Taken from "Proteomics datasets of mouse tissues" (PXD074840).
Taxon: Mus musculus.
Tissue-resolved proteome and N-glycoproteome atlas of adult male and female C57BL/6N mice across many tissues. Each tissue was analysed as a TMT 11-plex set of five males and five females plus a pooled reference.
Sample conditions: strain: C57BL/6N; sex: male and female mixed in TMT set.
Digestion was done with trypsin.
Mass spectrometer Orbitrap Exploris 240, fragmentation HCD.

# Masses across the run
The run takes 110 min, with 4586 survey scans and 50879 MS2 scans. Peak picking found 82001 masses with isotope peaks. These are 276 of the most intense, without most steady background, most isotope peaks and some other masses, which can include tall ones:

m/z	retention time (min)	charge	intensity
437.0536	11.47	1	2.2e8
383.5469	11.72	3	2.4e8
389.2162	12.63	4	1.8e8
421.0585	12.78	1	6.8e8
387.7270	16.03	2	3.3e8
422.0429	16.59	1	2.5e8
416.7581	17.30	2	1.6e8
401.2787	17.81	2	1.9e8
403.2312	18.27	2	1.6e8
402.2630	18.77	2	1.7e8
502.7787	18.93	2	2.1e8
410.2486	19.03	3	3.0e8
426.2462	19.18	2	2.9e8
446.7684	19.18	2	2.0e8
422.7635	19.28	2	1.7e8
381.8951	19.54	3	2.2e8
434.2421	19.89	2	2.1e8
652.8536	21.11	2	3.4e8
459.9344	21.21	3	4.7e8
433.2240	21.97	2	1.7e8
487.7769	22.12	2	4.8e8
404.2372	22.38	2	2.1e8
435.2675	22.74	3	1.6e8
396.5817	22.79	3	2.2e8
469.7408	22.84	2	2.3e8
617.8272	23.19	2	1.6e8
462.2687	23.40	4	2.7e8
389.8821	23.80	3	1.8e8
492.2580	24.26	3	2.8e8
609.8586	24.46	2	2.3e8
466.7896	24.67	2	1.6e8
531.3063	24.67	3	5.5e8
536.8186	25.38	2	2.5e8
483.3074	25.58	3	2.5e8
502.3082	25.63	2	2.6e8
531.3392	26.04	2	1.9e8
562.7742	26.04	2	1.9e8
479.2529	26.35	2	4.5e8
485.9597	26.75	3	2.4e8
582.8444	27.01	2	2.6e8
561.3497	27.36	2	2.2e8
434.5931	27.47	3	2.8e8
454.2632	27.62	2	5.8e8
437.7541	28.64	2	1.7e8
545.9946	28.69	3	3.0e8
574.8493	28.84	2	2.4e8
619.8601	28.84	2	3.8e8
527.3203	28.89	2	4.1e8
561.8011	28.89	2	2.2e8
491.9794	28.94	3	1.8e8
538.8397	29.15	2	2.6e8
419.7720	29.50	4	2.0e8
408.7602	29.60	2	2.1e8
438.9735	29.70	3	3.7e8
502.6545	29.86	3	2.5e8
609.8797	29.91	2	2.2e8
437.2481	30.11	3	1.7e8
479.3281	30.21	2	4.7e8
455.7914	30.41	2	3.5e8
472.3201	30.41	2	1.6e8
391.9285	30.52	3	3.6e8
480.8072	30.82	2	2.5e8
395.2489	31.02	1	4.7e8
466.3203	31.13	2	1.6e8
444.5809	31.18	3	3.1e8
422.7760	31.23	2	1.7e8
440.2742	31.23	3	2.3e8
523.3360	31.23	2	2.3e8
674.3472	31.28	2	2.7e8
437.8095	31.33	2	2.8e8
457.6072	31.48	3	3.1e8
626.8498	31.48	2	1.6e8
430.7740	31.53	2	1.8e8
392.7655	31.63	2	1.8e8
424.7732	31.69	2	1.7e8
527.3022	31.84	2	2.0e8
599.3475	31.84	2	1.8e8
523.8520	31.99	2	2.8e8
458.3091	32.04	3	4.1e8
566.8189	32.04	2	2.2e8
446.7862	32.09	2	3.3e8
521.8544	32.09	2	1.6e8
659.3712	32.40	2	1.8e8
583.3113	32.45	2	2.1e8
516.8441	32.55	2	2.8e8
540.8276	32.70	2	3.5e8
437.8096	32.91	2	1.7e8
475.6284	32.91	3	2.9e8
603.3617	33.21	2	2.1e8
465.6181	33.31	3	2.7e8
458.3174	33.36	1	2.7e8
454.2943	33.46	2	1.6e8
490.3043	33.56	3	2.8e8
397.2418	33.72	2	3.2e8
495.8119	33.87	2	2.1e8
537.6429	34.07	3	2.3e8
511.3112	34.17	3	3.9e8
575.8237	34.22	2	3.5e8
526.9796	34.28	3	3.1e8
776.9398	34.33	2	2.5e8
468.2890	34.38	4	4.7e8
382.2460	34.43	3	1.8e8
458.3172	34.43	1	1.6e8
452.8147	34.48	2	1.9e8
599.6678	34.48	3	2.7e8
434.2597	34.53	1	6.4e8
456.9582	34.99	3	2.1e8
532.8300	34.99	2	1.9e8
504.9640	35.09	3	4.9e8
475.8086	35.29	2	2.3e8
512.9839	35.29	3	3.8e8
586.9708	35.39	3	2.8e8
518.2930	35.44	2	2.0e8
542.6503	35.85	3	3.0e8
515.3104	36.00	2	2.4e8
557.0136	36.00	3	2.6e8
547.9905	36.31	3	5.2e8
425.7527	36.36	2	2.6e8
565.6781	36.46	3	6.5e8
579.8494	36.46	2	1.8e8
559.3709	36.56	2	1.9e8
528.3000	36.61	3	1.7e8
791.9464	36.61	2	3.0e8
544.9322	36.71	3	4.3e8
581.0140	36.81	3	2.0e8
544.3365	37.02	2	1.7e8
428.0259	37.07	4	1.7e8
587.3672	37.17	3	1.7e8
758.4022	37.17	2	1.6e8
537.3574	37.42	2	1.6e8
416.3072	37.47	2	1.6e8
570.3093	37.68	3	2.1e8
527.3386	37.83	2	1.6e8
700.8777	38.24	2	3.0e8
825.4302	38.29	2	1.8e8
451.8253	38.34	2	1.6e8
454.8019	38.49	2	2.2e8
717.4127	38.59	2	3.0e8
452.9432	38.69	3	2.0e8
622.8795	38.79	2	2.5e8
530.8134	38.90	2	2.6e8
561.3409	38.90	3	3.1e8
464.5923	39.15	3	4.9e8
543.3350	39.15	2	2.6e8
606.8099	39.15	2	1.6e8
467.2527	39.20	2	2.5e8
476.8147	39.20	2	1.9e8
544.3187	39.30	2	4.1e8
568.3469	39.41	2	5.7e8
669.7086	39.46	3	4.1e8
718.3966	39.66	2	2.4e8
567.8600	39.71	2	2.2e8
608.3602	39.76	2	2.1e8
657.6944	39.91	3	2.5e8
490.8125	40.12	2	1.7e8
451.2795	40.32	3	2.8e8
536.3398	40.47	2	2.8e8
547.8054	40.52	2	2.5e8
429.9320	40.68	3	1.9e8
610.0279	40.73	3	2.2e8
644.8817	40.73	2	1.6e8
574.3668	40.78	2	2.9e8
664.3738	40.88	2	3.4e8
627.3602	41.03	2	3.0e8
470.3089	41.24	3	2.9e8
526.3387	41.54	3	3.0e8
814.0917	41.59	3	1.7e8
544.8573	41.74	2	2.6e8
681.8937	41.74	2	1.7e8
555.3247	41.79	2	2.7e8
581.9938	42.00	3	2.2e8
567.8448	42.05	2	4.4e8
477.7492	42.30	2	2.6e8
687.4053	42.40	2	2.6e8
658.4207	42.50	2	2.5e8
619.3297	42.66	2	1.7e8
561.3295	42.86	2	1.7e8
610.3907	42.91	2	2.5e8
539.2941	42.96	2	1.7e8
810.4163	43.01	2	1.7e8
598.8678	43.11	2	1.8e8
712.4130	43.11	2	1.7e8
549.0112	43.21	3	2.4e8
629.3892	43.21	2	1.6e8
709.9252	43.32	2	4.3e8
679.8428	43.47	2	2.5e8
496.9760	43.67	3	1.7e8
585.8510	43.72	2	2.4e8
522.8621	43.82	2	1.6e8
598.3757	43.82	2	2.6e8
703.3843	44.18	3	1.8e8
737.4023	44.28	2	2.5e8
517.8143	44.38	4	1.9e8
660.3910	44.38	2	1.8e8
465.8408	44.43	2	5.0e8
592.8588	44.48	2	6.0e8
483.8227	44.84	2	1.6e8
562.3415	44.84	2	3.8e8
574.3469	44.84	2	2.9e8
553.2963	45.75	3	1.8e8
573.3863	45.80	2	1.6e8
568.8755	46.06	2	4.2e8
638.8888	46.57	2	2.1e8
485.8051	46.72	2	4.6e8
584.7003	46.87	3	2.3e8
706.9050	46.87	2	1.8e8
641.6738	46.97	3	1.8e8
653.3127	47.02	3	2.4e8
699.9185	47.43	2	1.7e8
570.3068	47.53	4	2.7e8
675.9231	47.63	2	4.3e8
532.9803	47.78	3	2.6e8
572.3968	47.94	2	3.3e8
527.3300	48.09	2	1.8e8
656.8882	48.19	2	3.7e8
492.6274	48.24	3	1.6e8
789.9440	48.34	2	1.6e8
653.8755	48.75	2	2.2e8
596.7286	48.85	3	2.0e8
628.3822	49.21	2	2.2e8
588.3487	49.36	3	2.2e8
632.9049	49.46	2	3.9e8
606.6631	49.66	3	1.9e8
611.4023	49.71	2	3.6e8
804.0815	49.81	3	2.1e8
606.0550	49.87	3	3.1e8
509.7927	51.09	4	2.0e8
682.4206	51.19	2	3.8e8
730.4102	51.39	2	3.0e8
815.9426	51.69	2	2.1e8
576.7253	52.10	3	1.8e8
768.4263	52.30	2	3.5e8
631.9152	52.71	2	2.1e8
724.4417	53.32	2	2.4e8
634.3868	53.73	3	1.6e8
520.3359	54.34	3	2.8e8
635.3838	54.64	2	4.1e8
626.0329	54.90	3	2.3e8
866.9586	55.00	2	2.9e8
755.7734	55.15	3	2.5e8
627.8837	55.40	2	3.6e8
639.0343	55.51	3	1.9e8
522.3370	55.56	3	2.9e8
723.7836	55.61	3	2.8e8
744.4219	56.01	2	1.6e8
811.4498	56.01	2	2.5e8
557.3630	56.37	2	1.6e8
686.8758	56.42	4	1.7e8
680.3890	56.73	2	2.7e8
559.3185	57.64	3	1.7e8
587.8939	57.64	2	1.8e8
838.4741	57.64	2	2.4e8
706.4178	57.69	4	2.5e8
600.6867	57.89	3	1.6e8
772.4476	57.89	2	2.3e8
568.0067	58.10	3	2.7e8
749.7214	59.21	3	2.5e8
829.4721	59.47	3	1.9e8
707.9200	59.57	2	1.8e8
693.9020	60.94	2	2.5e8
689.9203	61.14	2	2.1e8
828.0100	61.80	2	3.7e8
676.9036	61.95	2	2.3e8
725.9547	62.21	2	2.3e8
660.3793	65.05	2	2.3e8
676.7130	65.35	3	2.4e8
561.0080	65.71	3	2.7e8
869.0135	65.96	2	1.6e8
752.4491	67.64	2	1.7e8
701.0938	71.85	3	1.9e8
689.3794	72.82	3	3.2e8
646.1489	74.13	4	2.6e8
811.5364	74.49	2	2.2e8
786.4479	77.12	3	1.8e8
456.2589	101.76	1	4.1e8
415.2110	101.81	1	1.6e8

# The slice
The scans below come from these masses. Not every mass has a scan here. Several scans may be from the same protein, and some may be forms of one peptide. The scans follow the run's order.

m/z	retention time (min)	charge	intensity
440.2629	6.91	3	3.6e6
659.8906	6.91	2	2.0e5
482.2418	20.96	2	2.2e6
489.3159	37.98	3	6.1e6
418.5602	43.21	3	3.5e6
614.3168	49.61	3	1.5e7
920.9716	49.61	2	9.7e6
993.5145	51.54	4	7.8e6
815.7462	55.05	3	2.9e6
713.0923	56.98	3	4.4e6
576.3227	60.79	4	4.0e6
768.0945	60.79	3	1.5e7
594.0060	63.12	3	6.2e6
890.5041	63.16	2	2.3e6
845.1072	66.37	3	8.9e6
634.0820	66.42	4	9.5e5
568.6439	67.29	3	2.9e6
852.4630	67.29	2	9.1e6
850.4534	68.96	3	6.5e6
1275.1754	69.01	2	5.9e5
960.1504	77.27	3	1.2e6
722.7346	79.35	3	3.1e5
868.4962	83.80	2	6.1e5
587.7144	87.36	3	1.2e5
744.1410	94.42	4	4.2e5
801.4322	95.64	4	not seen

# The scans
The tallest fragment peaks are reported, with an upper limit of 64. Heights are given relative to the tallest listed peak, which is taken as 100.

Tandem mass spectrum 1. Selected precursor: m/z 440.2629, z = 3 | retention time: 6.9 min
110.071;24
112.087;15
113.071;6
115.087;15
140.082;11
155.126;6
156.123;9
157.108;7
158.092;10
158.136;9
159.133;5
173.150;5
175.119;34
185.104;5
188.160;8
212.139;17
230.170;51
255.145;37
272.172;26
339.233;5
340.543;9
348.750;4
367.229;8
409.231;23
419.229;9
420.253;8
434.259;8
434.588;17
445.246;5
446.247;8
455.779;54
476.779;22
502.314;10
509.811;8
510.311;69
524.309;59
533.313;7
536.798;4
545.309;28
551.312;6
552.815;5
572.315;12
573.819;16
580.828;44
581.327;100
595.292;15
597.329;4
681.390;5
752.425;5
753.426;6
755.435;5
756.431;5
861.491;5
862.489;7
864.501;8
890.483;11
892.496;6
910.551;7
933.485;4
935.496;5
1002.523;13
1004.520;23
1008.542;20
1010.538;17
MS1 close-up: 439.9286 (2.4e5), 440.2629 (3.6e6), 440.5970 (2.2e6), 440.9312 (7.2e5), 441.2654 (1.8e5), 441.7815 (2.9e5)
Fragment ions: 175.119 = y1 | 272.172 = y2 | 409.231 = y3 | 595.292 = y5 | 476.779 = y6²⁺ | 367.229 = b1 | 910.551 = b4 | 455.779 = b4²⁺ | 524.309 = b5²⁺ | 157.108 = y1-H2O | 158.092 = y1-NH3 | 255.145 = y2-NH3 | 339.233 = a1 | 434.259 = precursor-H2O³⁺ | 434.588 = precursor-NH3³⁺ | 681.390 = internal K[TMT6plex]GEH | 110.071 = immonium H | 112.087 = immonium R-NH3 | 230.170 = whole tag
Shortlist:
1) [TMT6plex]-HK[TMT6plex]GEHPR: confident, 99%
Protein: Formimidoyltransferase-cyclodeaminase (Ftcd, Q91XD4)

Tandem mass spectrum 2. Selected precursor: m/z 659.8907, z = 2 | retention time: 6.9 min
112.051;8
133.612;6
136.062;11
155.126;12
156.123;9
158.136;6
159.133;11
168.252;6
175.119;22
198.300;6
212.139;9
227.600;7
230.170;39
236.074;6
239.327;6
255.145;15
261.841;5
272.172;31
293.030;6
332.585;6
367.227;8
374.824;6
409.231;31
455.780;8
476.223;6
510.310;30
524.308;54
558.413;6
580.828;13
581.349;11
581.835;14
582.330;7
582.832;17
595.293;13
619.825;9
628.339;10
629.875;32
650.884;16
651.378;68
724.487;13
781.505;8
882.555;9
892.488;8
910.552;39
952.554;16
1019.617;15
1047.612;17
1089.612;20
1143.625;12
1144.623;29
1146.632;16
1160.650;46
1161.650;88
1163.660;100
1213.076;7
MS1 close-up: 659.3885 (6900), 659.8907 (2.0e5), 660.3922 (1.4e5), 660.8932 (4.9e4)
Same neutral mass as scan 1, at another charge and at about the same time. Shared peaks include that scan's b1, b4, b4²⁺, b5²⁺, y1, y2, y3 and y5.
Fragment ions: 175.119 = y1 | 272.172 = y2 | 409.231 = y3 | 595.293 = y5 | 952.554 = y6 | 367.227 = b1 | 724.487 = b2 | 781.505 = b3 | 910.552 = b4 | 455.780 = b4²⁺ | 1047.612 = b5 | 524.308 = b5²⁺ | 255.145 = y2-NH3 | 882.555 = a4 | 1019.617 = a5 | 650.884 = precursor-H2O²⁺ | 651.378 = precursor-NH3²⁺ | 230.170 = whole tag
Shortlist:
1) [TMT6plex]-HK[TMT6plex]GEHPR: confident, 99%
Protein: Formimidoyltransferase-cyclodeaminase (Ftcd, Q91XD4)

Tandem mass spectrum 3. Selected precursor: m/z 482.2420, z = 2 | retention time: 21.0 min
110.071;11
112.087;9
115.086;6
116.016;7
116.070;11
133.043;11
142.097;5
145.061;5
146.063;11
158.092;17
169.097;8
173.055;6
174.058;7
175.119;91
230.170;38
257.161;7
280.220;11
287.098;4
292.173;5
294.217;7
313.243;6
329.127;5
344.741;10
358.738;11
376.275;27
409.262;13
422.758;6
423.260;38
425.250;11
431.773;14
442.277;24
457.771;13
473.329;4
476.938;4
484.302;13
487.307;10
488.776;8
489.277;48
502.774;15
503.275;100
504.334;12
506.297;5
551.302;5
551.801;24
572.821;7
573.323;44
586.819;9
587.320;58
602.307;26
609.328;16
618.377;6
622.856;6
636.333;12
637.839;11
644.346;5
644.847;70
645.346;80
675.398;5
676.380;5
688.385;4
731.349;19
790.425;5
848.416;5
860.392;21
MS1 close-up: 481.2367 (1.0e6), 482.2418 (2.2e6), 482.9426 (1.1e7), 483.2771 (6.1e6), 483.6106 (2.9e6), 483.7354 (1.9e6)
Fragment ions: none
Shortlist: unassigned

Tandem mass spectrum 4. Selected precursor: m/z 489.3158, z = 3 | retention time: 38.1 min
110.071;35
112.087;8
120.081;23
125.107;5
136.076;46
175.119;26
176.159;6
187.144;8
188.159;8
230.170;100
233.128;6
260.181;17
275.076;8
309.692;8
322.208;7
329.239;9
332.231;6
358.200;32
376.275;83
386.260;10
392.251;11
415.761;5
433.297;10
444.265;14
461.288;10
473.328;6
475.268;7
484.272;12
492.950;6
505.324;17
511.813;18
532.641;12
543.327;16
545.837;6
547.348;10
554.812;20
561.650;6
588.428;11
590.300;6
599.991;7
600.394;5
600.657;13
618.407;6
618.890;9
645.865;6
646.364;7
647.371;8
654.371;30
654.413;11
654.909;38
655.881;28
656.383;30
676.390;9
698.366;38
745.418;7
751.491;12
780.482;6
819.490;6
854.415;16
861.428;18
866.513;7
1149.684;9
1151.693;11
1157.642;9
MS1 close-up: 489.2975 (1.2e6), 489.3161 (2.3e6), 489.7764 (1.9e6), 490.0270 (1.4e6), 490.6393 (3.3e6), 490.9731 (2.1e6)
Fragment ions: none
Shortlist: unassigned

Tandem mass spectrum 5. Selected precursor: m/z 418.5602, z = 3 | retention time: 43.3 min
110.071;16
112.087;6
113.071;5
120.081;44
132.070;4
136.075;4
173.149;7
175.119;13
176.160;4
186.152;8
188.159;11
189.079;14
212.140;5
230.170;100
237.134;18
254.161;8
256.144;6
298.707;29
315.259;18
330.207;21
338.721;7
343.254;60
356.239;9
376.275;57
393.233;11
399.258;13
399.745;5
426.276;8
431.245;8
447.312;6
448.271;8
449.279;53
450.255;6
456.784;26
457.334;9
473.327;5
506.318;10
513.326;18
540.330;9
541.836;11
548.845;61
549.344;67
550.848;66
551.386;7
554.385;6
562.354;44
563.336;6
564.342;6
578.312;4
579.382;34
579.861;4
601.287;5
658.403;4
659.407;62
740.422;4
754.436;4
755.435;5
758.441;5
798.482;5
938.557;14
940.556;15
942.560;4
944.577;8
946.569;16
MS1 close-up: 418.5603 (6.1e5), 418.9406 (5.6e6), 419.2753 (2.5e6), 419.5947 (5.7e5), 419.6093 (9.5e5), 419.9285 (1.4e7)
Fragment ions: 175.119 = y1 | 601.287 = y5 | 393.233 = b1 | 506.318 = b2 | 110.071 = immonium H | 112.087 = immonium R-NH3 | 120.081 = immonium F | 136.075 = immonium Y | 230.170 = whole tag
Shortlist:
1) [TMT6plex]-YIFGMTHR: fairly confident, 90%
Protein: NADH dehydrogenase [ubiquinone] 1 alpha subcomplex subunit 9, mitochondrial (Ndufa9, Q9DC69)

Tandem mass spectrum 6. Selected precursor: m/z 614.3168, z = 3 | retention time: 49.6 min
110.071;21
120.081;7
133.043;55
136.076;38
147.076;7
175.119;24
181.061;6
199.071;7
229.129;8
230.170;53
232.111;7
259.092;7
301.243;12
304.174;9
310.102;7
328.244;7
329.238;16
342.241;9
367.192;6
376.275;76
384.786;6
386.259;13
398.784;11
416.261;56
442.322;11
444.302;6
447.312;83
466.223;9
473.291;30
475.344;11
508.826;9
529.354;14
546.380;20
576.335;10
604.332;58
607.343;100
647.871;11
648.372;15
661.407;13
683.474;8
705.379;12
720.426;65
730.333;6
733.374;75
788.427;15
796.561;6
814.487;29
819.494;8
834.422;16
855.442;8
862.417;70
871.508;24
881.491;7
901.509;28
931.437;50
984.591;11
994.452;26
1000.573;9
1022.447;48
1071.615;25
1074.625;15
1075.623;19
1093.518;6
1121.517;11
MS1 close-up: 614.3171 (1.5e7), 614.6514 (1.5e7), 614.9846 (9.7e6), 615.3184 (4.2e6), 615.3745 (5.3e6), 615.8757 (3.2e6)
Fragment ions: 376.275 = y1 | 447.312 = y2 | 607.343 = y3 | 304.174 = y3²⁺ | 720.426 = y4 | 819.494 = y5 | 386.259 = b2 | 473.291 = b3 | 604.332 = b4 | 733.374 = b5 | 862.417 = b6 | 1022.447 = b7 | 1121.517 = b8 | 576.335 = a4 | 705.379 = a5 | 834.422 = a6 | 994.452 = a7 | 1093.518 = a8 | 259.092 = internal EE | 133.043 = immonium C(cam) | 230.170 = whole tag
Shortlist:
1) [TMT6plex]-GVSMEEC[Carbamidomethyl]VLC[Carbamidomethyl]AK[TMT6plex]: confident, 98%
Protein: Formimidoyltransferase-cyclodeaminase (Ftcd, Q91XD4)
Likely interfering peptide: [TMT6plex]-RVVVLYGYDAVK[TMT6plex]/3 at m/z 614.04, with 475.344 = y2 | 546.380 = y3 | 661.407 = y4 | 683.474 = b4 | 796.561 = b5 | 881.491 = y6

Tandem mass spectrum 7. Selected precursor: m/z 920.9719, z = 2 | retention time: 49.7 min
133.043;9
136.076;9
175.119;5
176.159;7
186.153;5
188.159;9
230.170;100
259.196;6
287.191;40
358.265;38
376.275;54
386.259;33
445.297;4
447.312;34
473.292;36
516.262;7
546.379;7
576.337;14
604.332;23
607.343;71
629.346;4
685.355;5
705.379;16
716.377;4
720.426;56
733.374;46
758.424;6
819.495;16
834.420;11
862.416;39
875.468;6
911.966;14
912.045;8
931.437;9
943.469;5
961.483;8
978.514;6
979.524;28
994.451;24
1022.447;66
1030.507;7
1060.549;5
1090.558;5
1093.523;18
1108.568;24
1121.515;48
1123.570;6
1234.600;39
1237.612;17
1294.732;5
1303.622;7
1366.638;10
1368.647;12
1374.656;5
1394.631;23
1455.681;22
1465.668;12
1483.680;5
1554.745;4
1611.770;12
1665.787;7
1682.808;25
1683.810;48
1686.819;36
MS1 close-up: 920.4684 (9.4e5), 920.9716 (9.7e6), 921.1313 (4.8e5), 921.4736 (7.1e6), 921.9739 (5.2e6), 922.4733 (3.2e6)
Same neutral mass as scan 6, in a different charge state and at about the same time. The peaks in common include scan 6's b6, b7, b8, y1, y2, y3, y4 and y5.
Fragment ions: 376.275 = y1 | 447.312 = y2 | 607.343 = y3 | 720.426 = y4 | 819.495 = y5 | 979.524 = y6 | 1108.568 = y7 | 1237.612 = y8 | 1368.647 = y9 | 1455.681 = y10 | 1554.745 = y11 | 287.191 = b1 | 386.259 = b2 | 473.292 = b3 | 604.332 = b4 | 733.374 = b5 | 862.416 = b6 | 1022.447 = b7 | 1121.515 = b8 | 1234.600 = b9 | 1394.631 = b10 | 1465.668 = b11 | 1090.558 = y7-H2O | 259.196 = a1 | 358.265 = a2 | 445.297 = a3 | 576.337 = a4 | 705.379 = a5 | 834.420 = a6 | 994.451 = a7 | 1093.523 = a8 | 1366.638 = a10 | 911.966 = precursor-H2O²⁺ | 133.043 = immonium C(cam) | 230.170 = whole tag
Shortlist:
1) [TMT6plex]-GVSMEEC[Carbamidomethyl]VLC[Carbamidomethyl]AK[TMT6plex]: confident, 99%
Protein: Formimidoyltransferase-cyclodeaminase (Ftcd, Q91XD4)

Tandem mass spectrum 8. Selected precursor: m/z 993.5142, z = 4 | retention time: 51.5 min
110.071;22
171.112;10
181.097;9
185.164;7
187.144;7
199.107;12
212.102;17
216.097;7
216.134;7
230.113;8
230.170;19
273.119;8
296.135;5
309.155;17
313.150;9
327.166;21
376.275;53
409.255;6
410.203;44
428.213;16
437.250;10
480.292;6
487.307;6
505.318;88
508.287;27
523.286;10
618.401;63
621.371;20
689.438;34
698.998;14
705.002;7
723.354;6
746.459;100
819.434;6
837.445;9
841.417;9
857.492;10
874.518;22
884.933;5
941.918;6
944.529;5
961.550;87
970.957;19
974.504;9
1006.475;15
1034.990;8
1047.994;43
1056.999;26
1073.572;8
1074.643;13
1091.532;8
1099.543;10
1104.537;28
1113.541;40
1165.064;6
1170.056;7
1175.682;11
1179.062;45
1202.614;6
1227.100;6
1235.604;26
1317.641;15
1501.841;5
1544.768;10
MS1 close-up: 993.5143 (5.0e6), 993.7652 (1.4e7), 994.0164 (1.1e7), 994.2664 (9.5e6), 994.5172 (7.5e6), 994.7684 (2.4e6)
Fragment ions: none
Shortlist: no confident match

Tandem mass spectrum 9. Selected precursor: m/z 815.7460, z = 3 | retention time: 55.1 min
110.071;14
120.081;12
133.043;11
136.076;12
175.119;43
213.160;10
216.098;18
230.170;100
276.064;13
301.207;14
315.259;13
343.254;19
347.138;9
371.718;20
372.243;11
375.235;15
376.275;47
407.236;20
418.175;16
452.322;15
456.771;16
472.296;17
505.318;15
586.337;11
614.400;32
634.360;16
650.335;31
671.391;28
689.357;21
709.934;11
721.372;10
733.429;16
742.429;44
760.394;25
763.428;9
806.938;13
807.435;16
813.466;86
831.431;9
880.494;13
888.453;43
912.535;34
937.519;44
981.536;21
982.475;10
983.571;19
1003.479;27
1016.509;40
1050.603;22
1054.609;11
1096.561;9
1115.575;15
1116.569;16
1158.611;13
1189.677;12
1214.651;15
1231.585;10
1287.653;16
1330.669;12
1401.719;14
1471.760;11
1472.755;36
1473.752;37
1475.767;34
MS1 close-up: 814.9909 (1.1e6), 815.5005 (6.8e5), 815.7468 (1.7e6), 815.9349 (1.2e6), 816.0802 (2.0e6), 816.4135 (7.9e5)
Fragment ions: 175.119 = y1 | 375.235 = y3 | 689.357 = y6 | 760.394 = y7 | 831.431 = y8 | 888.453 = y9 | 1003.479 = y10 | 1116.569 = y11 | 1231.585 = y12 | 343.254 = b1 | 671.391 = b5 | 742.429 = b6 | 813.466 = b7 | 912.535 = b8 | 983.571 = b9 | 1054.609 = b10 | 315.259 = a1 | 133.043 = immonium C(cam) | 230.170 = whole tag
Shortlist:
1) [TMT6plex]-LAAEGAAVAAC[Carbamidomethyl]DLDGAAAQDTVR: confident, 99%
Protein: (3R)-3-hydroxyacyl-CoA dehydrogenase (Hsd17b8, P50171)
Likely interfering peptide: [TMT6plex]-AAYDAFNSWK[TMT6plex]/2 at m/z 815.94, with 372.243 = b2 | 376.275 = y1 | 650.335 = b4 | 721.372 = b5 | 763.428 = y4 | 981.536 = y6 | 1096.561 = y7 | 1330.669 = y9

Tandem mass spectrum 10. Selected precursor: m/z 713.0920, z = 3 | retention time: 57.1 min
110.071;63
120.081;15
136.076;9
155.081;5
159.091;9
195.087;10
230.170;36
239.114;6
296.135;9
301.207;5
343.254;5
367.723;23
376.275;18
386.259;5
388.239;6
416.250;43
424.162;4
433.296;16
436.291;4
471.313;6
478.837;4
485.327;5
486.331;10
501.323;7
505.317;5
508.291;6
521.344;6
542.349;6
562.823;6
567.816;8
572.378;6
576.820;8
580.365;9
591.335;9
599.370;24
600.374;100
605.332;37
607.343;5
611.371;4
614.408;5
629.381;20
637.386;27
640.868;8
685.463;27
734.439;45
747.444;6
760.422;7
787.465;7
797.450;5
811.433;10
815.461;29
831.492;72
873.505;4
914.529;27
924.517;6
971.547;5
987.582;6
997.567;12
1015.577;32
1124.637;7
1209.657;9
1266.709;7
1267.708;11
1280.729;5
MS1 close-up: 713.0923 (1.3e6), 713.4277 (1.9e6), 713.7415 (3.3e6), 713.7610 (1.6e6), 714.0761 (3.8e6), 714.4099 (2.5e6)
Fragment ions: 376.275 = y1 | 505.317 = y2 | 747.444 = y4 | 436.291 = b4²⁺ | 521.344 = b6²⁺ | 136.076 = immonium Y | 159.091 = immonium W | 230.170 = whole tag
Shortlist:
1) [TMT6plex]-K[TMT6plex]VQGIGWYLEEK[TMT6plex]: fairly confident, 90%
Protein: Formimidoyltransferase-cyclodeaminase (Ftcd, Q91XD4)
Likely interfering peptide: [TMT6plex]-LQASWVTHGVPPGFGK[TMT6plex]/3 at m/z 713.74, with 433.296 = y2 | 471.313 = b2 | 542.349 = b3 | 580.365 = y3 | 629.381 = b4 | 637.386 = y4 | 734.439 = y5 | 815.461 = b5 | 831.492 = y6 | 914.529 = b6 | 987.582 = y8 | 1015.577 = b7 | 1124.637 = y9 | 1209.657 = b9

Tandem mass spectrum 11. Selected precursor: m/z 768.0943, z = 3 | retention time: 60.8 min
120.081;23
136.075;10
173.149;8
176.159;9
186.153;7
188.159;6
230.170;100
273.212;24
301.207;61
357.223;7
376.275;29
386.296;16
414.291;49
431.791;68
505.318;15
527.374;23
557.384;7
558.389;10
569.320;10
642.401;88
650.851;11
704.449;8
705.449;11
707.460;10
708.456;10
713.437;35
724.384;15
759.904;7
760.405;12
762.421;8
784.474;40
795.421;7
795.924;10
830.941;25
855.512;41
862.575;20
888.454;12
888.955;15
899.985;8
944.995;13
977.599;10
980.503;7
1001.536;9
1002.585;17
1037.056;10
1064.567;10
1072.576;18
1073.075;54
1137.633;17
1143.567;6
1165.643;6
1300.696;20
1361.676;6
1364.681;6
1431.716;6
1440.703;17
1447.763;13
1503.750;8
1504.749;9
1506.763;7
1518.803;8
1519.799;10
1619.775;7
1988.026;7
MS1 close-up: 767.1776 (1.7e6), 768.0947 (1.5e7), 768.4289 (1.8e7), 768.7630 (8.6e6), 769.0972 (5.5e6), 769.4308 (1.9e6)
Fragment ions: 376.275 = y1 | 505.318 = y2 | 862.575 = y3 | 431.791 = y3²⁺ | 977.599 = y4 | 1137.633 = y5 | 569.320 = y5²⁺ | 1300.696 = y6 | 650.851 = y6²⁺ | 1447.763 = y7 | 724.384 = y7²⁺ | 1518.803 = y8 | 759.904 = y8²⁺ | 795.421 = y9²⁺ | 830.941 = y10²⁺ | 888.454 = y11²⁺ | 944.995 = y12²⁺ | 1001.536 = y13²⁺ | 301.207 = b1 | 414.291 = b2 | 527.374 = b3 | 642.401 = b4 | 713.437 = b5 | 784.474 = b6 | 855.512 = b7 | 1002.585 = b8 | 1165.643 = b9 | 1440.703 = b11 | 273.212 = a1 | 386.296 = a2 | 762.421 = precursor-NH3³⁺ | 120.081 = immonium F | 136.075 = immonium Y | 230.170 = whole tag | 760.405 = y8²⁺+i | 795.924 = y9²⁺+i | 888.955 = y11²⁺+i | 1519.799 = y8+i
Shortlist:
1) [TMT6plex]-ALLDAAAFYC[Carbamidomethyl]DK[TMT6plex]EK[TMT6plex]: confident, 99%
Protein: Formimidoyltransferase-cyclodeaminase (Ftcd, Q91XD4)

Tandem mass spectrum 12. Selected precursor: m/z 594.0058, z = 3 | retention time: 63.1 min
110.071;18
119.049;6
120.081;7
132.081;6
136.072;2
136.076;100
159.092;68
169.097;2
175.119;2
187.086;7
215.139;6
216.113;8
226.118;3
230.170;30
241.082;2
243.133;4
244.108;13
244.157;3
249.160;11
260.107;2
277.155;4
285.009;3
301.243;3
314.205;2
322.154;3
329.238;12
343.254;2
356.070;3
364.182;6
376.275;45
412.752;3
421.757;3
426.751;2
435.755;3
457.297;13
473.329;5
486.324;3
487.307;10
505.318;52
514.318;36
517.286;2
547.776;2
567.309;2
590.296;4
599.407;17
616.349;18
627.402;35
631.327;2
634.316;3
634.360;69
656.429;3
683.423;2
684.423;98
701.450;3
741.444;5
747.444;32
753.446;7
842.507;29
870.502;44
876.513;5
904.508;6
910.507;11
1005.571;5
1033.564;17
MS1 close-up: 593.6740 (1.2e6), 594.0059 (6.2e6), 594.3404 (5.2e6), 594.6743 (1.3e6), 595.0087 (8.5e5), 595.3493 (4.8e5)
Relative to scan 10, this peptide measures about 357.26 Da lighter. Recurring here: scan 10's y1, y2 and y4.
Fragment ions: 376.275 = y1 | 505.318 = y2 | 634.360 = y3 | 747.444 = y4 | 910.507 = y5 | 329.238 = b1 | 457.297 = b2 | 514.318 = b3 | 627.402 = b4 | 684.423 = b5 | 870.502 = b6 | 1033.564 = b7 | 487.307 = y2-H2O | 244.157 = y2-H2O²⁺ | 616.349 = y3-H2O | 301.243 = a1 | 486.324 = a3 | 599.407 = a4 | 656.429 = a5 | 842.507 = a6 | 1005.571 = a7 | 215.139 = internal LE-CO | 216.113 = internal GW-CO | 243.133 = internal LE | 244.108 = internal GW | 249.160 = internal YL-CO | 277.155 = internal YL | 136.076 = immonium Y | 159.092 = immonium W | 230.170 = whole tag
Shortlist:
1) [TMT6plex]-VQGIGWYLEEK[TMT6plex]: confident, 99%
Protein: Formimidoyltransferase-cyclodeaminase (Ftcd, Q91XD4)

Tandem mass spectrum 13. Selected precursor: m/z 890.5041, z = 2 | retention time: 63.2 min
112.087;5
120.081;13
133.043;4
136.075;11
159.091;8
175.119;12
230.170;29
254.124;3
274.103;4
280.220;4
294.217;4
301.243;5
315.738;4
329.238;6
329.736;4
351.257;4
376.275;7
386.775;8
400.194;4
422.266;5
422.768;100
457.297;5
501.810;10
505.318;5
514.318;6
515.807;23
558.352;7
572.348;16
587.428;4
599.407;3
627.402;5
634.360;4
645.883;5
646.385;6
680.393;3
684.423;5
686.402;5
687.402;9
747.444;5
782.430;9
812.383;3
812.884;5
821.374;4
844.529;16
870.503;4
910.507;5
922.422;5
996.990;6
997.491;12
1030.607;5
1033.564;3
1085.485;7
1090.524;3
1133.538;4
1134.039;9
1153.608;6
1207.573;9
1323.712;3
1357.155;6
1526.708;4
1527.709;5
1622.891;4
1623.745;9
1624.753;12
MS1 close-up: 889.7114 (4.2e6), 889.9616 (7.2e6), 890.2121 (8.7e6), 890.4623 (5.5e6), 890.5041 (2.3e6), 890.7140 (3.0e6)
Same neutral mass as scan 12, in a different charge state and at about the same time. Shared peaks include scan 12's b5, b6, b7, y1, y2, y3, y4 and y5.
Fragment ions: 376.275 = y1 | 505.318 = y2 | 634.360 = y3 | 747.444 = y4 | 910.507 = y5 | 1153.608 = y7 | 1323.712 = y9 | 329.238 = b1 | 457.297 = b2 | 514.318 = b3 | 627.402 = b4 | 684.423 = b5 | 870.503 = b6 | 1033.564 = b7 | 301.243 = a1 | 599.407 = a4 | 136.075 = immonium Y | 159.091 = immonium W | 230.170 = whole tag
Shortlist:
1) [TMT6plex]-VQGIGWYLEEK[TMT6plex]: confident, 99%
Protein: Formimidoyltransferase-cyclodeaminase (Ftcd, Q91XD4)
Likely interfering peptide: [TMT6plex]-K[TMT6plex]AADWLFSADVNRPPGSTVYTC[Carbamidomethyl]MLNQR/4 at m/z 889.71, with 175.119 = y1 | 821.374 = y6 | 844.529 = b4 | 922.422 = y7 | 1030.607 = b5 | 1085.485 = y8 | 1526.708 = y13

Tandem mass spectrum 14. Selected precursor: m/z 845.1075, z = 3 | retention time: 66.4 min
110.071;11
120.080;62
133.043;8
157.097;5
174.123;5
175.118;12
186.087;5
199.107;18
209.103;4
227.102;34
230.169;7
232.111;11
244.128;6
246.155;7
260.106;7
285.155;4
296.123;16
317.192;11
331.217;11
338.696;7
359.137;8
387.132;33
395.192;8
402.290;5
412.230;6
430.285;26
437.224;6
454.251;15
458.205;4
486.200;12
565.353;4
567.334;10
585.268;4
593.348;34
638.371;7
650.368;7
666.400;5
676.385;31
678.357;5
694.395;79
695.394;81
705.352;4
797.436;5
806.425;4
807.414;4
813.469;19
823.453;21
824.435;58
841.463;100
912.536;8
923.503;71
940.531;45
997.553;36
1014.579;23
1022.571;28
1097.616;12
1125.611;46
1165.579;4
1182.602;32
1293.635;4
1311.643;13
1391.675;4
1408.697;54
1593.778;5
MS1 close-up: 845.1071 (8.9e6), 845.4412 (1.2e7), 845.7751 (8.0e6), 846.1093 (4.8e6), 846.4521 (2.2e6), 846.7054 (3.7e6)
Fragment ions: 175.118 = y1 | 246.155 = y2 | 317.192 = y3 | 454.251 = y4 | 567.334 = y5 | 638.371 = y6 | 695.394 = y7 | 824.435 = y8 | 923.503 = y9 | 1022.571 = y10 | 1182.602 = y11 | 1311.643 = y12 | 1408.697 = y13 | 1593.778 = y15 | 331.217 = b1 | 430.285 = b2 | 593.348 = b3 | 694.395 = b4 | 841.463 = b5 | 940.531 = b6 | 997.553 = b7 | 1125.611 = b8 | 437.224 = y4-NH3 | 806.425 = y8-H2O | 807.414 = y8-NH3 | 1165.579 = y11-NH3 | 1293.635 = y12-H2O | 1391.675 = y13-NH3 | 676.385 = b4-H2O | 823.453 = b5-H2O | 402.290 = a2 | 565.353 = a3 | 666.400 = a4 | 813.469 = a5 | 912.536 = a6 | 1097.616 = a8 | 157.097 = internal VG | 186.087 = internal GQ | 199.107 = internal PE-CO | 209.103 = internal HA | 227.102 = internal PE | 232.111 = internal C[Carbamidomethyl]V-CO | 260.106 = internal C[Carbamidomethyl]V | 285.155 = internal VGQ | 387.132 = internal PEC[Carbamidomethyl] | 486.200 = internal PEC[Carbamidomethyl]V | 585.268 = internal PEC[Carbamidomethyl]VV | 110.071 = immonium H | 120.080 = immonium F | 133.043 = immonium C(cam) | 230.169 = whole tag
Shortlist:
1) [TMT6plex]-TVYTFVGQPEC[Carbamidomethyl]VVEGALHAAR: confident, 99%
Protein: Formimidoyltransferase-cyclodeaminase (Ftcd, Q91XD4)

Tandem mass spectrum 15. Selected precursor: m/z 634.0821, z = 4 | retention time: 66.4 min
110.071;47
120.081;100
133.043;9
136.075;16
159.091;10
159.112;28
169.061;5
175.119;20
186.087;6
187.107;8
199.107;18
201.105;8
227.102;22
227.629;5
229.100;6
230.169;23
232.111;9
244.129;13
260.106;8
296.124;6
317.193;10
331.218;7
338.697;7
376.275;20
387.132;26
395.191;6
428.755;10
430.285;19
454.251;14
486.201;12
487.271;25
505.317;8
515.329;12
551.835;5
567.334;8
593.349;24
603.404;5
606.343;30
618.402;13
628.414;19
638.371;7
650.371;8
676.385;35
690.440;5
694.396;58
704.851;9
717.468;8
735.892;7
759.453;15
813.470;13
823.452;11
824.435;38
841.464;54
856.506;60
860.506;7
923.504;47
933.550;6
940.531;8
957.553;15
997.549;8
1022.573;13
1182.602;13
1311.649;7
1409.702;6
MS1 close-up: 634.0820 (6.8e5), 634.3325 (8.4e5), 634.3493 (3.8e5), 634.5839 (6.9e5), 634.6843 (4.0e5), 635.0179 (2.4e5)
Same neutral mass as scan 14, at another charge and at about the same time. The peaks in common include that scan's y4, y5, y6, y8, y9, y10, y11 and y12.
Fragment ions: 175.119 = y1 | 317.193 = y3 | 454.251 = y4 | 227.629 = y4²⁺ | 567.334 = y5 | 638.371 = y6 | 824.435 = y8 | 923.504 = y9 | 1022.573 = y10 | 1182.602 = y11 | 1311.649 = y12 | 704.851 = y13²⁺ | 331.218 = b1 | 430.285 = b2 | 593.349 = b3 | 694.396 = b4 | 841.464 = b5 | 940.531 = b6 | 997.549 = b7 | 676.385 = b4-H2O | 823.452 = b5-H2O | 813.470 = a5 | 186.087 = internal GQ | 199.107 = internal PE-CO | 227.102 = internal PE | 232.111 = internal C[Carbamidomethyl]V-CO | 260.106 = internal C[Carbamidomethyl]V | 387.132 = internal PEC[Carbamidomethyl] | 486.201 = internal PEC[Carbamidomethyl]V | 110.071 = immonium H | 120.081 = immonium F | 133.043 = immonium C(cam) | 136.075 = immonium Y | 230.169 = whole tag
Shortlist:
1) [TMT6plex]-TVYTFVGQPEC[Carbamidomethyl]VVEGALHAAR: confident, 99%
Protein: Formimidoyltransferase-cyclodeaminase (Ftcd, Q91XD4)

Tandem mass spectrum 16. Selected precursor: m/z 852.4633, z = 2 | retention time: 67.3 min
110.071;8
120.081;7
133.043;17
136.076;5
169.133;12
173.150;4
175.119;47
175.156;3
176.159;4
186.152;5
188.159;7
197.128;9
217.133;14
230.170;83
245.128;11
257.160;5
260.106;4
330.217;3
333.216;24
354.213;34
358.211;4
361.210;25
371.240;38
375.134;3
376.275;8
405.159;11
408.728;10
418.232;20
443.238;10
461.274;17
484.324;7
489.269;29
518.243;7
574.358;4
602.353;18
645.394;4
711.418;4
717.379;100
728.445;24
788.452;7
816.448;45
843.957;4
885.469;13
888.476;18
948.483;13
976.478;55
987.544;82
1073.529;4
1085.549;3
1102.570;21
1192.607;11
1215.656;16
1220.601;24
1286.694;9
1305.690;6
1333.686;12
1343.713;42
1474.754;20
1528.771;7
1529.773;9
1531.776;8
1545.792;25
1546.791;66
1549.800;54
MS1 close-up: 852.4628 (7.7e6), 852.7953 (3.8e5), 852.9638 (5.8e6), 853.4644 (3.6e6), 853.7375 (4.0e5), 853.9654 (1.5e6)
Fragment ions: 175.119 = y1 | 371.240 = y3 | 484.324 = y4 | 728.445 = y6 | 888.476 = y7 | 987.544 = y8 | 1102.570 = y9 | 1215.656 = y10 | 1286.694 = y11 | 1343.713 = y12 | 361.210 = b1 | 418.232 = b2 | 489.269 = b3 | 602.353 = b4 | 717.379 = b5 | 816.448 = b6 | 976.478 = b7 | 1073.529 = b8 | 1220.601 = b9 | 1333.686 = b10 | 257.160 = y2-NH3 | 354.213 = y3-NH3 | 711.418 = y6-NH3 | 1085.549 = y9-NH3 | 333.216 = a1 | 461.274 = a3 | 574.358 = a4 | 788.452 = a6 | 948.483 = a7 | 1192.607 = a9 | 1305.690 = a10 | 843.957 = precursor-NH3²⁺ | 169.133 = internal PV-CO | 197.128 = internal PV | 217.133 = internal PF-CO | 245.128 = internal PF | 260.106 = internal VC[Carbamidomethyl] | 358.211 = internal PFI | 375.134 = internal DVC[Carbamidomethyl] | 405.159 = internal C[Carbamidomethyl]PF | 518.243 = internal C[Carbamidomethyl]PFI | 120.081 = immonium F | 133.043 = immonium C(cam) | 230.170 = whole tag
Shortlist:
1) [TMT6plex]-MGALDVC[Carbamidomethyl]PFIPVR: confident, 99%
Protein: Formimidoyltransferase-cyclodeaminase (Ftcd, Q91XD4)

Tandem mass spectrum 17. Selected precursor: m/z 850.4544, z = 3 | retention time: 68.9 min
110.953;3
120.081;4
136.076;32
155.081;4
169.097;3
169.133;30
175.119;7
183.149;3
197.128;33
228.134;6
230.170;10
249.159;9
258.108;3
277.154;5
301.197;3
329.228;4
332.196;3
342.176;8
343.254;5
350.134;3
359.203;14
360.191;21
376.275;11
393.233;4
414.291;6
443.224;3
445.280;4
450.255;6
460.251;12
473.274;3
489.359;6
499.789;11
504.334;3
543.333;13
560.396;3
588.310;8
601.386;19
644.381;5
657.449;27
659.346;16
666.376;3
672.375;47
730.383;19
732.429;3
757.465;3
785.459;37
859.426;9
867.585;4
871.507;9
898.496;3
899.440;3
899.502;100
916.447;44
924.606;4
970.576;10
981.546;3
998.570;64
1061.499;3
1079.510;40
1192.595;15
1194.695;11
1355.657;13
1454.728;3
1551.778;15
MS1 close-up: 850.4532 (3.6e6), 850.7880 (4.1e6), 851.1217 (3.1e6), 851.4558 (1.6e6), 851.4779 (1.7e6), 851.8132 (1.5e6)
Fragment ions: 175.119 = y1 | 359.203 = y3 | 460.251 = y4 | 588.310 = y5 | 659.346 = y6 | 730.383 = y7 | 859.426 = y8 | 916.447 = y9 | 1079.510 = y10 | 1192.595 = y11 | 1355.657 = y12 | 1454.728 = y13 | 1551.778 = y14 | 343.254 = b1 | 414.291 = b2 | 543.333 = b3 | 672.375 = b4 | 785.459 = b5 | 899.502 = b6 | 998.570 = b7 | 1194.695 = b9 | 342.176 = y3-NH3 | 443.224 = y4-NH3 | 1061.499 = y10-H2O | 981.546 = b7-NH3 | 644.381 = a4 | 757.465 = a5 | 871.507 = a6 | 970.576 = a7 | 169.133 = internal VP-CO | 197.128 = internal VP | 228.134 = internal LN | 249.159 = internal YL-CO | 258.108 = internal GEA | 277.154 = internal YL | 350.134 = internal YGE | 360.191 = internal PVY | 473.274 = internal PVYL | 136.076 = immonium Y | 230.170 = whole tag
Shortlist:
1) [TMT6plex]-LAEELNVPVYLYGEAAQTPSR: confident, 99%
Protein: Formimidoyltransferase-cyclodeaminase (Ftcd, Q91XD4)

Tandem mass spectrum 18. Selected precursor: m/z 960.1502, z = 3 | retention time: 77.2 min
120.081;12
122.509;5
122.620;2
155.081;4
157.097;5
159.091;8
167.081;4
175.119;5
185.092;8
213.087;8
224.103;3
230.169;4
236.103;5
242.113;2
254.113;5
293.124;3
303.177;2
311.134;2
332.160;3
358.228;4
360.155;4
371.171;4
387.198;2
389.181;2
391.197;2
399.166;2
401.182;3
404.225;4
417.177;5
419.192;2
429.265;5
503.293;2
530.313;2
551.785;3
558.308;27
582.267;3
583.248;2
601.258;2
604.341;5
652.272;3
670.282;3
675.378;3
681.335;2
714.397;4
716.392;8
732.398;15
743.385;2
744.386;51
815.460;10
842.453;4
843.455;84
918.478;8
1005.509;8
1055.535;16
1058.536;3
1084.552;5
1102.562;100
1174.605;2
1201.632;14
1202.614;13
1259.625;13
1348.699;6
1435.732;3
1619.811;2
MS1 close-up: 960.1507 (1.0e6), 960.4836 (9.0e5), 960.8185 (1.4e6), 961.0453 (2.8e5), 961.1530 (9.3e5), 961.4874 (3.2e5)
Fragment ions: 175.119 = y1 | 303.177 = y3 | 404.225 = y4 | 503.293 = y5 | 604.341 = y6 | 675.378 = y7 | 732.398 = y8 | 918.478 = y9 | 1005.509 = y10 | 1102.562 = y11 | 551.785 = y11²⁺ | 1201.632 = y12 | 1348.699 = y13 | 1435.732 = y14 | 1619.811 = y16 | 358.228 = b1 | 429.265 = b2 | 558.308 = b3 | 744.386 = b4 | 843.455 = b5 | 1055.535 = b7 | 1259.625 = b9 | 387.198 = y4-NH3 | 1084.552 = y11-H2O | 530.313 = a3 | 716.392 = a4 | 815.460 = a5 | 155.081 = internal GP | 157.097 = internal PS-CO | 167.081 = internal PS-H2O | 185.092 = internal PS | 213.087 = internal PD | 224.103 = internal GPS-H2O | 242.113 = internal GPS | 360.155 = internal PDF | 371.171 = internal PSW | 389.181 = internal FGPS | 417.177 = internal PDFG | 419.192 = internal PSSF | 601.258 = internal PDFGPS | 120.081 = immonium F | 159.091 = immonium W | 230.169 = whole tag
Shortlist:
1) [TMT6plex]-QAEWVPDFGPSSFVPSWGATVTGAR: confident, 99%
Protein: Formimidoyltransferase-cyclodeaminase (Ftcd, Q91XD4)

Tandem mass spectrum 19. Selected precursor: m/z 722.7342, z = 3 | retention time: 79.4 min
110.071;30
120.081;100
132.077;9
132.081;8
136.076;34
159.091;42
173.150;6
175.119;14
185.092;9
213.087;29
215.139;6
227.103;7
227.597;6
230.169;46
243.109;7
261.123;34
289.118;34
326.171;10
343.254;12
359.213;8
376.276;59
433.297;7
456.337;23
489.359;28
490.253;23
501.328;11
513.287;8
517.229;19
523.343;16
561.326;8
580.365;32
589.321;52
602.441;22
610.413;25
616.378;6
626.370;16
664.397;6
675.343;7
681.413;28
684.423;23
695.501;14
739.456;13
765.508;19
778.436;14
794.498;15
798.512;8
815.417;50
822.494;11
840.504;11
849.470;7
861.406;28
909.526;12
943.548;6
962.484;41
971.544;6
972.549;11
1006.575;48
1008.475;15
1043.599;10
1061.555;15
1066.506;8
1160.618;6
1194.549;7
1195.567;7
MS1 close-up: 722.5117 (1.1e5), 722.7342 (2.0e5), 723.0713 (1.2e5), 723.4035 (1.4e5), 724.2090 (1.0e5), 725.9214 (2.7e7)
Fragment ions: 376.276 = y1 | 523.343 = y2 | 580.365 = y3 | 681.413 = y4 | 794.498 = y5 | 909.526 = y6 | 1006.575 = y7 | 359.213 = b1 | 490.253 = b2 | 589.321 = b3 | 815.417 = b5 | 962.484 = b6 | 1061.555 = b7 | 1160.618 = b8 | 561.326 = a3 | 185.092 = internal PD-CO | 213.087 = internal PD | 215.139 = internal LT | 227.103 = internal PE | 326.171 = internal VPE | 120.081 = immonium F | 230.169 = whole tag
Shortlist:
1) [TMT6plex]-EMVPEFVVPDLTGFK[TMT6plex]: confident, 99%
Protein: Large ribosomal subunit protein mL41 (Mrpl41, Q9CQN7)

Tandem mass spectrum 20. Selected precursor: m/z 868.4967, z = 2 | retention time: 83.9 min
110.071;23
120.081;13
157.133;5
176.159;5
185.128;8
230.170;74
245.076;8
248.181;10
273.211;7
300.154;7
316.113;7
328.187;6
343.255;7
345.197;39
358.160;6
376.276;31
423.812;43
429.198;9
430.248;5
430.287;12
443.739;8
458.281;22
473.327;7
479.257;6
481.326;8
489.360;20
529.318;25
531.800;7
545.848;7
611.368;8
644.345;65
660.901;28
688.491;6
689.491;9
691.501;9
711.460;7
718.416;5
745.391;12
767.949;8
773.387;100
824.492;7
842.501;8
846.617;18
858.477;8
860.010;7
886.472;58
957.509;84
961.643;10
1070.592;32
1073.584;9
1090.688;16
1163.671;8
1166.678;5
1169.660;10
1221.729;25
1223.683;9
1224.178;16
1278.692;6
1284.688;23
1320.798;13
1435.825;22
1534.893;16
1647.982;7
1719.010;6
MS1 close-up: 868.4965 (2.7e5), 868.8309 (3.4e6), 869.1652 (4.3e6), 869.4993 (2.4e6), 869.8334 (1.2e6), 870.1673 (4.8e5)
Fragment ions: none
Shortlist: no peptide assigned
Seems to contain ions of: [TMT6plex]-DLADELALVDVMEDK[TMT6plex]LK[TMT6plex]/3 at m/z 868.83, with 376.276 = y1 | 458.281 = b2 | 489.360 = y2 | 529.318 = b3 | 644.345 = b4 | 773.387 = b5 | 846.617 = y3 | 886.472 = b6 | 957.509 = b7 | 961.643 = y4 | 1070.592 = b8 | 1090.688 = y5 | 1169.660 = b9 | 1221.729 = y6 | 1284.688 = b10 | 1320.798 = y7 | 1435.825 = y8 | 1534.893 = y9 | 1647.982 = y10 | 1719.010 = y11

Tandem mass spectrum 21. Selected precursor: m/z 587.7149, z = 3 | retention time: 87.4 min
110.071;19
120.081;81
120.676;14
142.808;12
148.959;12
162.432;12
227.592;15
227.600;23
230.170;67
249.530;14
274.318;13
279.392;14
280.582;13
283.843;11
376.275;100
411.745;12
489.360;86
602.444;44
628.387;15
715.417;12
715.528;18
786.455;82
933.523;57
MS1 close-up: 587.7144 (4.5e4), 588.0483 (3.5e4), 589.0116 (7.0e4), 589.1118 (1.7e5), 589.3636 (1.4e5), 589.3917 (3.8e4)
Fragment ions: 376.275 = y1 | 489.360 = y2 | 602.444 = y3 | 715.528 = y4 | 628.387 = b4 | 715.417 = b5 | 786.455 = b6 | 933.523 = b7 | 120.081 = immonium F | 230.170 = whole tag
Shortlist:
1) [TMT6plex]-IIGDSAFLLILK[TMT6plex]: confident, 99%
Protein: Alpha-mannosidase 2 (Man2a1, P27046)

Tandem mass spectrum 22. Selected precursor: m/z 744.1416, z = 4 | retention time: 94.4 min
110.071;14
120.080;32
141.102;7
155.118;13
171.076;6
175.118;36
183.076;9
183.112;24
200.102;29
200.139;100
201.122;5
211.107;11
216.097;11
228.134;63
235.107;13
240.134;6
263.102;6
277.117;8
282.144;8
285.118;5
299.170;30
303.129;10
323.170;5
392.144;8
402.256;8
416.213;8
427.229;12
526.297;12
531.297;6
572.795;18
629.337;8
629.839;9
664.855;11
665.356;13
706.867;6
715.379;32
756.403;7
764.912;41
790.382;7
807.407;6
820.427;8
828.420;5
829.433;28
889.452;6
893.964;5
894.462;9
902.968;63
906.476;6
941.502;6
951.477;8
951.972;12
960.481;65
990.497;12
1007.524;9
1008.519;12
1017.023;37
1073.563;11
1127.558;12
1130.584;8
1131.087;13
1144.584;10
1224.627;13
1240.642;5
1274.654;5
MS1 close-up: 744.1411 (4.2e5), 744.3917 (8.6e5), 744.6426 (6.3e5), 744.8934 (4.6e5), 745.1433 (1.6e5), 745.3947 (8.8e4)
Fragment ions: 175.118 = y1 | 402.256 = y3 | 531.297 = y4 | 807.407 = y6 | 906.476 = y7 | 1007.524 = y8 | 1144.584 = y9 | 572.795 = y9²⁺ | 629.337 = y10²⁺ | 664.855 = y11²⁺ | 715.379 = y12²⁺ | 764.912 = y13²⁺ | 829.433 = y14²⁺ | 902.968 = y15²⁺ | 960.481 = y16²⁺ | 1017.023 = y17²⁺ | 1073.563 = y18²⁺ | 1130.584 = y19²⁺ | 1224.627 = y21²⁺ | 228.134 = b2 | 299.170 = b3 | 427.229 = b4 | 526.297 = b5 | 828.420 = b8 | 941.502 = b9 | 790.382 = y6-NH3 | 889.452 = y7-NH3 | 990.497 = y8-NH3 | 1127.558 = y9-NH3 | 1240.642 = y10-NH3 | 706.867 = y12-NH3²⁺ | 756.403 = y13-NH3²⁺ | 820.427 = y14-H2O²⁺ | 893.964 = y15-H2O²⁺ | 894.462 = y15-NH3²⁺ | 951.477 = y16-H2O²⁺ | 951.972 = y16-NH3²⁺ | 211.107 = b2-NH3 | 282.144 = b3-NH3 | 200.139 = a2 | 183.112 = internal VT-H2O | 200.102 = internal AQ | 201.122 = internal VT | 216.097 = internal TN | 235.107 = internal DF-CO | 263.102 = internal DF | 277.117 = internal FE | 285.118 = internal STN-H2O | 303.129 = internal STN | 392.144 = internal DFE | 416.213 = internal QVST | 110.071 = immonium H | 120.080 = immonium F | 629.839 = y10²⁺+i | 665.356 = y11²⁺+i | 1131.087 = y19²⁺+i
Shortlist:
1) NLAQVSTNLLDFEVTALHTVFEEARR: confident, 99%
Protein: Formimidoyltransferase-cyclodeaminase (Ftcd, Q91XD4)

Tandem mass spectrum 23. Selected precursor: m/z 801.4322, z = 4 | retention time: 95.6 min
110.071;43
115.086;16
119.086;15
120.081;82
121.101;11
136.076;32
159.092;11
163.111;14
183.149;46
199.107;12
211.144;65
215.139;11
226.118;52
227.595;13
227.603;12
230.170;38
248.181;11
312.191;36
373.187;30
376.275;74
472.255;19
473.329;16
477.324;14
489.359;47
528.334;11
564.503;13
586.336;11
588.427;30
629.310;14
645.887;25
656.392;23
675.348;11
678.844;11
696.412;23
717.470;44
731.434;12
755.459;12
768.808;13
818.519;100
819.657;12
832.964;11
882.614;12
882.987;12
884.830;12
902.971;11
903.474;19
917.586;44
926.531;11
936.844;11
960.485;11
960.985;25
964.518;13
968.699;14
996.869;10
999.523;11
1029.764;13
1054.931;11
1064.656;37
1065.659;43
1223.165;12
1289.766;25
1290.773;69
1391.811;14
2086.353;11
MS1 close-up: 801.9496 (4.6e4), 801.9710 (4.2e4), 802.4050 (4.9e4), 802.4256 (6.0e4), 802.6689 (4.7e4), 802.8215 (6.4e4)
Compared with scan 22, the neutral mass is about 229.16 Da heavier. Shared peaks include scan 22's y15²⁺ and y16²⁺. Shifted by that mass: that scan's b3 to 528.334, b4 to 656.392, b5 to 755.459.
Fragment ions: 902.971 = y15²⁺ | 960.485 = y16²⁺ | 528.334 = b3 | 656.392 = b4 | 755.459 = b5 | 110.071 = immonium H | 120.081 = immonium F | 230.170 = whole tag | 903.474 = y15²⁺+i | 960.985 = y16²⁺+i
Shortlist:
1) [TMT6plex]-NLAQVSTNLLDFEVTALHTVFEEARR: tentative, 60%
Protein: Formimidoyltransferase-cyclodeaminase (Ftcd, Q91XD4), if the peptide is right

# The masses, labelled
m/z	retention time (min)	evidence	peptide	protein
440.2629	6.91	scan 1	[TMT6plex]-HK[TMT6plex]GEHPR	Ftcd
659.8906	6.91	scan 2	[TMT6plex]-HK[TMT6plex]GEHPR	Ftcd
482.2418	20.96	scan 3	unknown	-
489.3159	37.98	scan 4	unknown	-
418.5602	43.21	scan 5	[TMT6plex]-YIFGMTHR	Ndufa9
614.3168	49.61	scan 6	[TMT6plex]-GVSMEEC[Carbamidomethyl]VLC[Carbamidomethyl]AK[TMT6plex]	Ftcd
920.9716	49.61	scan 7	[TMT6plex]-GVSMEEC[Carbamidomethyl]VLC[Carbamidomethyl]AK[TMT6plex]	Ftcd
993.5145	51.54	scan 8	unknown	-
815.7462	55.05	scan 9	[TMT6plex]-LAAEGAAVAAC[Carbamidomethyl]DLDGAAAQDTVR	Hsd17b8
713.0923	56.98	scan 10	[TMT6plex]-K[TMT6plex]VQGIGWYLEEK[TMT6plex]	Ftcd
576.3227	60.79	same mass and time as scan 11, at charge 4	[TMT6plex]-ALLDAAAFYC[Carbamidomethyl]DK[TMT6plex]EK[TMT6plex]	Ftcd
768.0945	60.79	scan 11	[TMT6plex]-ALLDAAAFYC[Carbamidomethyl]DK[TMT6plex]EK[TMT6plex]	Ftcd
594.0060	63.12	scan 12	[TMT6plex]-VQGIGWYLEEK[TMT6plex]	Ftcd
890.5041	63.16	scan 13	[TMT6plex]-VQGIGWYLEEK[TMT6plex]	Ftcd
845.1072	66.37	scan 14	[TMT6plex]-TVYTFVGQPEC[Carbamidomethyl]VVEGALHAAR	Ftcd
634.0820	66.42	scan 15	[TMT6plex]-TVYTFVGQPEC[Carbamidomethyl]VVEGALHAAR	Ftcd
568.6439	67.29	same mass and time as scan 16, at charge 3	[TMT6plex]-MGALDVC[Carbamidomethyl]PFIPVR	Ftcd
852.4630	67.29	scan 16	[TMT6plex]-MGALDVC[Carbamidomethyl]PFIPVR	Ftcd
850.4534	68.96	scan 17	[TMT6plex]-LAEELNVPVYLYGEAAQTPSR	Ftcd
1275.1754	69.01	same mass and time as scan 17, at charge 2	[TMT6plex]-LAEELNVPVYLYGEAAQTPSR	Ftcd
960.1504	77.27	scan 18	[TMT6plex]-QAEWVPDFGPSSFVPSWGATVTGAR	Ftcd
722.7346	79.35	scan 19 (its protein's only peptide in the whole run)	[TMT6plex]-EMVPEFVVPDLTGFK[TMT6plex]	Mrpl41 (rests on one peptide)
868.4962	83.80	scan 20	unknown	-
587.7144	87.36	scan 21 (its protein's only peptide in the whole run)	[TMT6plex]-IIGDSAFLLILK[TMT6plex]	Man2a1 (rests on one peptide)
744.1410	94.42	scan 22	NLAQVSTNLLDFEVTALHTVFEEARR	Ftcd
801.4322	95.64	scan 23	[TMT6plex]-NLAQVSTNLLDFEVTALHTVFEEARR (uncertain)	Ftcd, if the peptide is right

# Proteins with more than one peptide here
- Scans 1, 2, 6, 7, 10, 11, 12, 13, 14, 15, 16, 17, 18 and 22: 10 peptides of Formimidoyltransferase-cyclodeaminase (Ftcd, Q91XD4). These scans cover residues 47-67, 78-109, 115-135, 155-179, 218-255 and 277-290 of its 541 residues. Scan 23 may belong here too.